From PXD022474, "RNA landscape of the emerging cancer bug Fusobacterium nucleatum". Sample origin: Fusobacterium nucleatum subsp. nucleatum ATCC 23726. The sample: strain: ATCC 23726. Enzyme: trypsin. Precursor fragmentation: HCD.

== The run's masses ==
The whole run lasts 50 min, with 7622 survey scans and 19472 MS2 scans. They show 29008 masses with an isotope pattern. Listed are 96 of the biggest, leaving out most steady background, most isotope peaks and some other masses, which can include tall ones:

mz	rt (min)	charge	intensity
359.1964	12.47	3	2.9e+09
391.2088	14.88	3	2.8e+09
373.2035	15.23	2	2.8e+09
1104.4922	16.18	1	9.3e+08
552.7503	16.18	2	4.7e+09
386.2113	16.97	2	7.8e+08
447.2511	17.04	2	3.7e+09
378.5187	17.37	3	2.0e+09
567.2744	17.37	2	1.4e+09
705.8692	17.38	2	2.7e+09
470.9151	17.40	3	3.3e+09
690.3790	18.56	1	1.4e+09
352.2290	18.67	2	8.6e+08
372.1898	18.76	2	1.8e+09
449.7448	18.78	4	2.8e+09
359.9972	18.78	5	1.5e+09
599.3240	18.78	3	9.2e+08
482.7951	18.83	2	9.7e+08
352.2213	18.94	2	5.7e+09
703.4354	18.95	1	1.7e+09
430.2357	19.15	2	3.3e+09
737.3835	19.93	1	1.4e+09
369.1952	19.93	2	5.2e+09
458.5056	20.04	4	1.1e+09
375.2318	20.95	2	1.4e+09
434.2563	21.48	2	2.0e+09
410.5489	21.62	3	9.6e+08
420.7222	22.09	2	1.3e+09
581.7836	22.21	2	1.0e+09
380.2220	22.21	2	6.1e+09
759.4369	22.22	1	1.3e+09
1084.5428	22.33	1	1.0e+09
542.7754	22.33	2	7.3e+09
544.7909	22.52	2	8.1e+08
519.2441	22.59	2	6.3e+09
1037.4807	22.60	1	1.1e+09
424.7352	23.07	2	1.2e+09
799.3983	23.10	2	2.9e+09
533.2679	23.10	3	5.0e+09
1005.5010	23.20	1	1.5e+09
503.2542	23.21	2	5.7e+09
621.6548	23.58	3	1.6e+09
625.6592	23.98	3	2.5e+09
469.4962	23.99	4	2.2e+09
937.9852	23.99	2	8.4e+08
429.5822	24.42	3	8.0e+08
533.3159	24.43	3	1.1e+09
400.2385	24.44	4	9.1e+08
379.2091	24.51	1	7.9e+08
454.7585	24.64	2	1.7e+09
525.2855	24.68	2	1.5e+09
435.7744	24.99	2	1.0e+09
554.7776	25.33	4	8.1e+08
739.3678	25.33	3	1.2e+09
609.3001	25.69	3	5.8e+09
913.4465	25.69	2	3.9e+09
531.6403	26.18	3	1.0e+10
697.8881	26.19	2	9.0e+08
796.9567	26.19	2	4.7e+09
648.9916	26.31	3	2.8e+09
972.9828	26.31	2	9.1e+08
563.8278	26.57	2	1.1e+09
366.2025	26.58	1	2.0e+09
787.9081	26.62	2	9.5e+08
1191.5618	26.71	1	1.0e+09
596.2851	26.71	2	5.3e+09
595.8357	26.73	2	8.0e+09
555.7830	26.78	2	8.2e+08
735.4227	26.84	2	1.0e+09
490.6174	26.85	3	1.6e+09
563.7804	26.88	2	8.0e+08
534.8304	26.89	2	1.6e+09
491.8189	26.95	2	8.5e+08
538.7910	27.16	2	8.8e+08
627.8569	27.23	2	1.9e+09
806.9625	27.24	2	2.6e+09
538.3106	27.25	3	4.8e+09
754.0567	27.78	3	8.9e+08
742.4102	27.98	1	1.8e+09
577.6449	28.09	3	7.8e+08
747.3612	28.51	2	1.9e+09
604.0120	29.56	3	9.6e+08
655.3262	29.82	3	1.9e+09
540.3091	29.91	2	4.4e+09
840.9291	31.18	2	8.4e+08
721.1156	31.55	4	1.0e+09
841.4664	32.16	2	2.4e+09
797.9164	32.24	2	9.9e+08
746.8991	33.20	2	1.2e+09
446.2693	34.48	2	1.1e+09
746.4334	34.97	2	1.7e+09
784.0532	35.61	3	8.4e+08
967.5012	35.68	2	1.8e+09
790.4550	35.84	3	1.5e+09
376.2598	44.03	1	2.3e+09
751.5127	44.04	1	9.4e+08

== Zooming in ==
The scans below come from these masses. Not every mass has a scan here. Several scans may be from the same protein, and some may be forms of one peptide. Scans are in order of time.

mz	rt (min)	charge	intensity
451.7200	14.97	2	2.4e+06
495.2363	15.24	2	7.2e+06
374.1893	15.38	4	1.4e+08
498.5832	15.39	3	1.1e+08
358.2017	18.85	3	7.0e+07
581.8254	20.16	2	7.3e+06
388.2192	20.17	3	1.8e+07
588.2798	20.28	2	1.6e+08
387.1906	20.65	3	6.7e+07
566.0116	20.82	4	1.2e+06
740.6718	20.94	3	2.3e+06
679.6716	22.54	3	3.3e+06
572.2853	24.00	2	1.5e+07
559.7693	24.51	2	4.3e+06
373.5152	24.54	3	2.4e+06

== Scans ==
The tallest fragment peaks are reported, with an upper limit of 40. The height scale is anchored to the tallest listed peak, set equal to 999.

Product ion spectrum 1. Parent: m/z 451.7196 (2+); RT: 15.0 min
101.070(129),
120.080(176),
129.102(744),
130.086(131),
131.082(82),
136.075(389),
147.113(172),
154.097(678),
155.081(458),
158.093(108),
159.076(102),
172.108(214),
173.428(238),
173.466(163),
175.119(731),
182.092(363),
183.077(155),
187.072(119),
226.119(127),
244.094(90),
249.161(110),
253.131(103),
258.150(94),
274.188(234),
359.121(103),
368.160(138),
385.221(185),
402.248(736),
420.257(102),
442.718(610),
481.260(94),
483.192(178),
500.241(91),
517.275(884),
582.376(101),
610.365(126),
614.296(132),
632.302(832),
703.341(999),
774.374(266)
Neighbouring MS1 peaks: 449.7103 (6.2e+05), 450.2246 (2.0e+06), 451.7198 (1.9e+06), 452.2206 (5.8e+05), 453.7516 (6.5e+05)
Possible peptides:
#1 QAADDQVR (0.99)
Source protein: Major outer membrane protein (HMPREF0397_1003, D5RCR8)
Peak assignments: 175.119 (y1 +R), 274.188 (y2 +V), 402.248 (y3 +Q), 517.275 (y4 +D), 632.302 (y5 +D), 703.341 (y6 +A), 774.374 (y7 +A), 158.093 (y1-NH3), 385.221 (y3-NH3), 614.296 (y5-H2O), 182.092 (b2-H2O), 183.077 (b2-NH3), 253.131 (b3-H2O), 368.160 (b4-H2O), 101.070 (a1), 172.108 (a2), 442.718 (precursor-H2O^2), 159.076 (internal-AD-CO), 187.072 (internal-AD), 244.094 (internal-DQ), 359.121 (internal-DDQ)

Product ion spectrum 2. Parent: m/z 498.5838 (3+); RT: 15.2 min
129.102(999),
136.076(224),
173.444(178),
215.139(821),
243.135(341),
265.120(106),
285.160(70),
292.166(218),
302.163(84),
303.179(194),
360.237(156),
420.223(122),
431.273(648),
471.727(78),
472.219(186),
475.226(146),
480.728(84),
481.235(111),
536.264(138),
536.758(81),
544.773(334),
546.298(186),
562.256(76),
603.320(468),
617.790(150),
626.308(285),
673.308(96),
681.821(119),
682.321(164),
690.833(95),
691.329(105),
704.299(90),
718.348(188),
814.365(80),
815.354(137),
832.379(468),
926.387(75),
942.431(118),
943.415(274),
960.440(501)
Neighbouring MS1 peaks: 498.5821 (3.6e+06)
Possible peptides:
#1 LEYKQNN(+0.98)GDAGRK (0.99)
Source protein: Major outer membrane protein (HMPREF0397_1003, D5RCR8)
Peak assignments: 360.237 (y3 +GRK), 431.273 (y4 +A), 546.298 (y5 +D), 603.320 (y6 +G), 302.163 (y6^2), 718.348 (y7 +N(+0.98)), 832.379 (y8 +N), 960.440 (y9 +Q), 480.728 (y9^2), 544.773 (y10^2 +K), 626.308 (y11^2 +Y), 690.833 (y12^2 +E), 243.135 (b2 +LE), 129.102 (y1-H2O), 814.365 (y8-H2O), 815.354 (y8-NH3), 942.431 (y9-H2O), 943.415 (y9-NH3), 471.727 (y9-H2O^2), 472.219 (y9-NH3^2), 536.264 (y10-NH3^2), 617.790 (y11-NH3^2), 681.821 (y12-H2O^2), 682.321 (y12-NH3^2), 215.139 (a2), 292.166 (internal-YK), 420.223 (internal-YKQ), 136.076 (Y immonium), 691.329 (y12^2 iso1)

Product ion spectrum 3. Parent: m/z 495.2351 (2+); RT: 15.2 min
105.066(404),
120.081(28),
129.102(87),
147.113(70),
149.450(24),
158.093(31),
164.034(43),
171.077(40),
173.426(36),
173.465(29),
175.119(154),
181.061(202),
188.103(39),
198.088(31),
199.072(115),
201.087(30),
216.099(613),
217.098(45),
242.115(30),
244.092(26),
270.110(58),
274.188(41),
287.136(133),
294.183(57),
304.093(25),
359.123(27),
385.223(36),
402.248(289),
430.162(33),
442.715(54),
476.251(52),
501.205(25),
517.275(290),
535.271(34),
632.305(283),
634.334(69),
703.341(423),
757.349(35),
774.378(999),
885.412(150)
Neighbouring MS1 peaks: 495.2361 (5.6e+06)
Relative to scan 1, the neutral mass is about 87.03 Da heavier. The peaks in common include scan 1's y1, y2, y3, y4, y5, y6 and y7.
Possible peptides:
#1 SQAADDQVR (0.99)
Source protein: Major outer membrane protein (HMPREF0397_1003, D5RCR8)
Peak assignments: 175.119 (y1 +R), 274.188 (y2 +V), 402.248 (y3 +Q), 517.275 (y4 +D), 632.305 (y5 +D), 703.341 (y6 +A), 774.378 (y7 +A), 216.099 (b2 +SQ), 287.136 (b3 +A), 158.093 (y1-NH3), 385.223 (y3-NH3), 757.349 (y7-NH3), 885.412 (y8-NH3), 442.715 (y8-H2O^2), 198.088 (b2-H2O), 199.072 (b2-NH3), 270.110 (b3-NH3), 188.103 (a2), 244.092 (internal-DQ), 359.123 (internal-DDQ), 430.162 (internal-ADDQ)

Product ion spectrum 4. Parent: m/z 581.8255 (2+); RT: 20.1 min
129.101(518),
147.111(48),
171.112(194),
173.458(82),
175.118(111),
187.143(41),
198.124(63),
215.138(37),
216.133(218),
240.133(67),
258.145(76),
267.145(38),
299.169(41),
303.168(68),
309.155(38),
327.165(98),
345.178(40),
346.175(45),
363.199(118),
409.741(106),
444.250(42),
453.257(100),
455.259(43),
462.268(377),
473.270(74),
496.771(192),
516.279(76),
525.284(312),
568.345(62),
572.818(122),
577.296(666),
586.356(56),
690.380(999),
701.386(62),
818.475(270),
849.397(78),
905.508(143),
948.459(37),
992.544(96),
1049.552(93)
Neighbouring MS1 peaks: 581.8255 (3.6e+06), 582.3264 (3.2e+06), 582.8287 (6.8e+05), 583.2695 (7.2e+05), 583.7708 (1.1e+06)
Possible peptides:
#1 LGSSKIDVTSR (0.99)
Source protein: Major outer membrane protein (HMPREF0397_1003, D5RCR8)
Peak assignments: 175.118 (y1 +R), 363.199 (y3 +TS), 462.268 (y4 +V), 577.296 (y5 +D), 690.380 (y6 +I), 818.475 (y7 +K), 409.741 (y7^2), 905.508 (y8 +S), 453.257 (y8^2), 992.544 (y9 +S), 496.771 (y9^2), 1049.552 (y10 +G), 525.284 (y10^2), 171.112 (b2 +LG), 258.145 (b3 +S), 345.178 (b4 +S), 473.270 (b5 +K), 586.356 (b6 +I), 701.386 (b7 +D), 346.175 (y3-NH3), 516.279 (y10-H2O^2), 240.133 (b3-H2O), 327.165 (b4-H2O), 455.259 (b5-H2O), 568.345 (b6-H2O), 572.818 (precursor-H2O^2), 198.124 (internal-SK-H2O), 216.133 (internal-SK), 303.168 (internal-SSK)

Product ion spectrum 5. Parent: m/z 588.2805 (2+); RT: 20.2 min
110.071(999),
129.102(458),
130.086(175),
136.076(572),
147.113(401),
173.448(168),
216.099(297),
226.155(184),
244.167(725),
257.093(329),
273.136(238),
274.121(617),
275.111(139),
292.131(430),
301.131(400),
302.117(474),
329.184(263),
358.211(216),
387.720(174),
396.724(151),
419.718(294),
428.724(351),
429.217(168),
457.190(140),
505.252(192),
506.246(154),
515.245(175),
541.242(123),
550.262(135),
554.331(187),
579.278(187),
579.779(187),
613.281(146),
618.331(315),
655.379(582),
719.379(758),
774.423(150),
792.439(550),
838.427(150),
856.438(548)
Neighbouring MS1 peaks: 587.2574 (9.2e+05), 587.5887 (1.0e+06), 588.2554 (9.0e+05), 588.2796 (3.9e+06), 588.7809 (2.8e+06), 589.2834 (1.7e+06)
Possible peptides:
#1 (+42.01)-NYHTLM(+15.99)NPK (0.80)
#2 something else (0.20)
Source protein: Major outer membrane protein (HMPREF0397_1003, D5RCR8), if the peptide is right
Peak assignments: 147.113 (y1 +K), 244.167 (y2 +P), 358.211 (y3 +N), 505.252 (y4 +M(+15.99)), 618.331 (y5 +L), 719.379 (y6 +T), 856.438 (y7 +H), 428.724 (y7^2), 457.190 (b3 +(+42.01)-NYH), 129.102 (y1-H2O), 130.086 (y1-NH3), 226.155 (y2-H2O), 554.331 (y5-CH4SO), 655.379 (y6-CH4SO), 792.439 (y7-CH4SO), 838.427 (y7-H2O), 396.724 (y7-CH4SO^2), 419.718 (y7-H2O^2), 302.117 (b2-H2O), 292.131 (a2), 579.278 (precursor-H2O^2), 273.136 (internal-YH-CO), 301.131 (internal-YH), 110.071 (H immonium), 136.076 (Y immonium), 579.779 (precursor-H2O^2 iso1)

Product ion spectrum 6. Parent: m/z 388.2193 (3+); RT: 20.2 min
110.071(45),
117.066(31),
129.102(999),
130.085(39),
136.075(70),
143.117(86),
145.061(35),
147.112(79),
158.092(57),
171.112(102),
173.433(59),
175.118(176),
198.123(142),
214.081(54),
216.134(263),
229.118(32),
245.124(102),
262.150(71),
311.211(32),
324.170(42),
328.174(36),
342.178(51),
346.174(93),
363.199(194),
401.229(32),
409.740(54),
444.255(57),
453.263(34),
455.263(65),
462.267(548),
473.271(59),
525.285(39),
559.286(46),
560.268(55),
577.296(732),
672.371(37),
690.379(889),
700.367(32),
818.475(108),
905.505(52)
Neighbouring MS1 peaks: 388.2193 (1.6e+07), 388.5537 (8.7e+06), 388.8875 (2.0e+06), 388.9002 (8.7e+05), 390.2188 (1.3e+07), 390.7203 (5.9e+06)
The same neutral mass as scan 4, at another charge and at about the same time. Recurring here: scan 4's y4, y5, y6, y7, y7^2, y8, y8^2 and y10^2.
Possible peptides:
#1 LGSSKIDVTSR (0.99)
Source protein: Major outer membrane protein (HMPREF0397_1003, D5RCR8)
Peak assignments: 175.118 (y1 +R), 262.150 (y2 +S), 363.199 (y3 +T), 462.267 (y4 +V), 577.296 (y5 +D), 690.379 (y6 +I), 818.475 (y7 +K), 409.740 (y7^2), 905.505 (y8 +S), 453.263 (y8^2), 525.285 (y10^2 +GS), 171.112 (b2 +LG), 473.271 (b5 +SSK), 158.092 (y1-NH3), 245.124 (y2-NH3), 346.174 (y3-NH3), 444.255 (y4-H2O), 559.286 (y5-H2O), 560.268 (y5-NH3), 672.371 (y6-H2O), 401.229 (y7-NH3^2), 455.263 (b5-H2O), 143.117 (a2), 117.066 (internal-GS-CO), 145.061 (internal-GS), 198.123 (internal-SK-H2O), 216.134 (internal-SK), 229.118 (internal-ID)

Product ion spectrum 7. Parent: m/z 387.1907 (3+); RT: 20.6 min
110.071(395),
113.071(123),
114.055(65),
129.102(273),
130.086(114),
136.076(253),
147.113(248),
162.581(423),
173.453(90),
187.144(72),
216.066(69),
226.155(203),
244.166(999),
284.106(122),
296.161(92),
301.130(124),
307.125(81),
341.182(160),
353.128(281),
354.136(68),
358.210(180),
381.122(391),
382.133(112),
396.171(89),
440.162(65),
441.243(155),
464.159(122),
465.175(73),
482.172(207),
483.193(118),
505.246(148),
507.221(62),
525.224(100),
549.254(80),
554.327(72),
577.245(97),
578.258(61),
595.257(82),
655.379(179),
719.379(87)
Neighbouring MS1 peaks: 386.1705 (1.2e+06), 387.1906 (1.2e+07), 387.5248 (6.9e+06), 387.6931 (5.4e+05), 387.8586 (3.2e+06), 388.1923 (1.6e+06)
Possible peptides:
#1 (+26.02)-NYHTLM(+15.99)NPK (0.80)
#2 something else (0.20)
Source protein: Major outer membrane protein (HMPREF0397_1003, D5RCR8), if the peptide is right
Peak assignments: 147.113 (y1 +K), 244.166 (y2 +P), 358.210 (y3 +N), 505.246 (y4 +M(+15.99)), 719.379 (y6 +TL), 129.102 (y1-H2O), 130.086 (y1-NH3), 226.155 (y2-H2O), 341.182 (y3-NH3), 554.327 (y5-CH4SO), 655.379 (y6-CH4SO), 113.071 (a1), 301.130 (internal-YH), 110.071 (H immonium), 136.076 (Y immonium)

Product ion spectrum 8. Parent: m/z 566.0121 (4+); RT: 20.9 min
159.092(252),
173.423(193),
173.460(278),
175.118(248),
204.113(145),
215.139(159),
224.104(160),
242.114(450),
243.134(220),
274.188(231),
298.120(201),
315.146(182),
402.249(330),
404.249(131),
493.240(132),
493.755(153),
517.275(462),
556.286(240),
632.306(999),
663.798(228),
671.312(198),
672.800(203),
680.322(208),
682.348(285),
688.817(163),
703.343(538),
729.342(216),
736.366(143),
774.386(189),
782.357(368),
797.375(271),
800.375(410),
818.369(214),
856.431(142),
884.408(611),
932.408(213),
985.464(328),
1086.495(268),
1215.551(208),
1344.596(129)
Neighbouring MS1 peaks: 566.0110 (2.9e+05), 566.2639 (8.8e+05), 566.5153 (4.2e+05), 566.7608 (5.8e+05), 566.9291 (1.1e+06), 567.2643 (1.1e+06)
Against scan 3, this peptide measures about 1271.56 Da heavier. Shared peaks include scan 3's y1, y2, y3, y4, y5, y6 and y7.
Possible peptides:
#1 (+42.01)-NYHTLM(+15.99)NPKDSQAADDQVR (0.75)
#2 something else (0.25)
Source protein: Major outer membrane protein (HMPREF0397_1003, D5RCR8), if the peptide is right
Peak assignments: 175.118 (y1 +R), 274.188 (y2 +V), 402.249 (y3 +Q), 517.275 (y4 +D), 632.306 (y5 +D), 703.343 (y6 +A), 774.386 (y7 +A), 671.312 (b5), 818.369 (b6 +M(+15.99)), 932.408 (b7 +N), 680.322 (b11^2), 884.408 (y8-H2O), 1086.495 (y10-H2O), 1215.551 (y11-NH3), 215.139 (internal-TL)

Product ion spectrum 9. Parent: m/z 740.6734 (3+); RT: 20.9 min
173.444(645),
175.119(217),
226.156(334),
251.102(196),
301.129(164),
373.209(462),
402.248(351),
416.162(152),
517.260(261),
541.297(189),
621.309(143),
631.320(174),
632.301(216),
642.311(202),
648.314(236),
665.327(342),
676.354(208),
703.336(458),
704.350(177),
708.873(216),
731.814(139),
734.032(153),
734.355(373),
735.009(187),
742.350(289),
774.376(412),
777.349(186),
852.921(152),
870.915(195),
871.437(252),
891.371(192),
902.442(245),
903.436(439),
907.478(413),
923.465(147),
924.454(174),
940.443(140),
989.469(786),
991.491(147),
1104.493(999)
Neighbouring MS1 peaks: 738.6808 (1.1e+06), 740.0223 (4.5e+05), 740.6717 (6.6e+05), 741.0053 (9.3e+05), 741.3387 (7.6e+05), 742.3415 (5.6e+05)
Possible peptides:
#1 NYHTLM(+15.99)N(+0.98)PKDSQAADDQVR (0.50)
#2 N(+0.98)YHTLM(+15.99)NPKDSQAADDQVR (0.45)
The doubt is over which residue is modified.
Source protein: Major outer membrane protein (HMPREF0397_1003, D5RCR8)
Peak assignments (best match): 175.119 (y1 +R), 402.248 (y3 +QV), 632.301 (y5 +DD), 703.336 (y6 +A), 774.376 (y7 +A), 902.442 (y8 +Q), 989.469 (y9 +S), 1104.493 (y10 +D), 665.327 (y12^2 +PK), 903.436 (y16^2), 891.371 (b7), 735.009 (precursor-NH3^3), 226.156 (internal-PK), 301.129 (internal-YH)

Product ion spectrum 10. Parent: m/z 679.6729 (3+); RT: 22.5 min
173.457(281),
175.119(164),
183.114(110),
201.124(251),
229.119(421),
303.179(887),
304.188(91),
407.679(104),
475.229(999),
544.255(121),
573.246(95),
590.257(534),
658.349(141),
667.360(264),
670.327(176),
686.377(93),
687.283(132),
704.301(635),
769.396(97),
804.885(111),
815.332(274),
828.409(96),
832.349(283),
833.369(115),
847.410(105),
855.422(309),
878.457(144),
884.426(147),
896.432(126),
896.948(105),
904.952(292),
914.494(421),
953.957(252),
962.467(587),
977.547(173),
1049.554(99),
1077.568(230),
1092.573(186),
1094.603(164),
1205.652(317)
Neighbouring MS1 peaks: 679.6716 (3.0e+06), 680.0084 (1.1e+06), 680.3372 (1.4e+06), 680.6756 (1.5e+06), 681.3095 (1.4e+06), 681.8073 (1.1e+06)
Possible peptides:
#1 IDVTSRLEYKQNN(+0.98)GDAGR (0.99)
Source protein: Major outer membrane protein (HMPREF0397_1003, D5RCR8)
Peak assignments: 175.119 (y1 +R), 303.179 (y3 +AG), 475.229 (y5 +GD), 590.257 (y6 +N(+0.98)), 704.301 (y7 +N), 832.349 (y8 +Q), 804.885 (y14^2), 855.422 (y15^2 +T), 904.952 (y16^2 +V), 962.467 (y17^2 +D), 229.119 (b2 +ID), 914.494 (b8), 1077.568 (b9 +Y), 1205.652 (b10 +K), 667.360 (b11^2 +Q), 687.283 (y7-NH3), 815.332 (y8-NH3), 407.679 (y8-H2O^2), 896.432 (y16-NH3^2), 953.957 (y17-NH3^2), 658.349 (b11-H2O^2), 201.124 (a2)

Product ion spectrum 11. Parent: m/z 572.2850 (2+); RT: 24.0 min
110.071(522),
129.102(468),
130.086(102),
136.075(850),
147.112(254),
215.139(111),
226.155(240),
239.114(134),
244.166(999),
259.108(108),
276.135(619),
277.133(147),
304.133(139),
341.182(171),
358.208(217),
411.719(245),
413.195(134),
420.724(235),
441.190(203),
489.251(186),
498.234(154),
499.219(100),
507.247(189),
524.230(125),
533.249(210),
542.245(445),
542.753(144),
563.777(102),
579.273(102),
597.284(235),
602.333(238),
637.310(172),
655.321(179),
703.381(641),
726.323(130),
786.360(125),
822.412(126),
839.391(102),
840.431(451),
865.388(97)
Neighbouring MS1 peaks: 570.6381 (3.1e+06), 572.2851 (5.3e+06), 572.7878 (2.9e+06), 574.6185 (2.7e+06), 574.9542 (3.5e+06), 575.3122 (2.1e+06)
Possible peptides:
#1 (+26.02)-NYHTLMNPK (0.90)
Source protein: Major outer membrane protein (HMPREF0397_1003, D5RCR8)
Peak assignments: 147.112 (y1 +K), 244.166 (y2 +P), 358.208 (y3 +N), 489.251 (y4 +M), 602.333 (y5 +L), 703.381 (y6 +T), 420.724 (y7^2 +H), 304.133 (b2 +(+26.02)-NY), 441.190 (b3 +H), 655.321 (b5 +TL), 786.360 (b6 +M), 129.102 (y1-H2O), 130.086 (y1-NH3), 226.155 (y2-H2O), 341.182 (y3-NH3), 411.719 (y7-H2O^2), 524.230 (b4-H2O), 637.310 (b5-H2O), 276.135 (a2), 413.195 (a3), 563.777 (precursor-NH3^2), 215.139 (internal-TL), 239.114 (internal-HT), 110.071 (H immonium), 136.075 (Y immonium)

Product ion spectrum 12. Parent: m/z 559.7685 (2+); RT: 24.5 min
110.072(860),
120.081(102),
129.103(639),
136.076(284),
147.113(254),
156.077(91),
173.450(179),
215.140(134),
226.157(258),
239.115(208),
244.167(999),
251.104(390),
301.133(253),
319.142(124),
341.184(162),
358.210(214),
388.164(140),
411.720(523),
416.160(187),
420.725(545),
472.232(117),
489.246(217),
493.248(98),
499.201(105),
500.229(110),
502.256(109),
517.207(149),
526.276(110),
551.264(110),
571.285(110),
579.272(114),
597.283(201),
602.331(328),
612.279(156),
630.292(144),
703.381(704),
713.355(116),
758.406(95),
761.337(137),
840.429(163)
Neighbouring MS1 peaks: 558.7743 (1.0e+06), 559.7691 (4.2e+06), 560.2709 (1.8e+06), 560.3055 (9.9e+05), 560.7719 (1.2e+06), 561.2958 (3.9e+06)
Compared with scan 11, this peptide measures about 25.03 Da lighter. Shared peaks include that scan's y1, y2, y3, y4, y5, y6 and y7^2. Moved by the same mass: scan 11's b3 to 416.160, b5 to 630.292, b6 to 761.337.
Possible peptides:
#1 N(+0.98)YHTLMNPK (0.99)
Source protein: Major outer membrane protein (HMPREF0397_1003, D5RCR8)
Peak assignments: 147.113 (y1 +K), 244.167 (y2 +P), 358.210 (y3 +N), 489.246 (y4 +M), 602.331 (y5 +L), 703.381 (y6 +T), 840.429 (y7 +H), 420.725 (y7^2), 502.256 (y8^2 +Y), 416.160 (b3 +N(+0.98)YH), 517.207 (b4 +T), 630.292 (b5 +L), 761.337 (b6 +M), 129.103 (y1-H2O), 226.157 (y2-H2O), 341.184 (y3-NH3), 472.232 (y4-NH3), 411.720 (y7-H2O^2), 493.248 (y8-H2O^2), 499.201 (b4-H2O), 612.279 (b5-H2O), 251.104 (a2), 388.164 (a3), 551.264 (precursor-NH3^2), 215.140 (internal-TL), 239.115 (internal-HT), 301.133 (internal-YH), 110.072 (H immonium), 136.076 (Y immonium)

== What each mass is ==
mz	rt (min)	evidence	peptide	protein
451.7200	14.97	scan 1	QAADDQVR	Major outer membrane protein (D5RCR8)
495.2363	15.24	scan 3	SQAADDQVR	Major outer membrane protein (D5RCR8)
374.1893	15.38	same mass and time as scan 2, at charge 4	LEYKQNN(+0.98)GDAGRK	Major outer membrane protein (D5RCR8)
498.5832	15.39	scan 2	LEYKQNN(+0.98)GDAGRK	Major outer membrane protein (D5RCR8)
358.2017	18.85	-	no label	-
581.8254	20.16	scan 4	LGSSKIDVTSR	Major outer membrane protein (D5RCR8)
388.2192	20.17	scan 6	LGSSKIDVTSR	Major outer membrane protein (D5RCR8)
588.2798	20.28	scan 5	(+42.01)-NYHTLM(+15.99)NPK (uncertain)	Major outer membrane protein (D5RCR8), if the peptide is right
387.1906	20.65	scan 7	(+26.02)-NYHTLM(+15.99)NPK (uncertain)	Major outer membrane protein (D5RCR8), if the peptide is right
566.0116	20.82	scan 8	(+42.01)-NYHTLM(+15.99)NPKDSQAADDQVR (uncertain)	Major outer membrane protein (D5RCR8), if the peptide is right
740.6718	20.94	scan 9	NYHTLM(+15.99)N(+0.98)PKDSQAADDQVR (site uncertain)	Major outer membrane protein (D5RCR8)
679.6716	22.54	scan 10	IDVTSRLEYKQNN(+0.98)GDAGR	Major outer membrane protein (D5RCR8)
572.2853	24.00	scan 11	(+26.02)-NYHTLMNPK	Major outer membrane protein (D5RCR8)
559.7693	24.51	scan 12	N(+0.98)YHTLMNPK	Major outer membrane protein (D5RCR8)
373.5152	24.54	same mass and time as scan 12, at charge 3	N(+0.98)YHTLMNPK	Major outer membrane protein (D5RCR8)

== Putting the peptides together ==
- Scans 1, 2, 3, 4, 6, 9, 10, 11 and 12: 7 peptides of Major outer membrane protein (HMPREF0397_1003, D5RCR8). These scans cover residues 114-132 and 142-165 of its 368 residues. Scans 5, 7 and 8 may belong here too.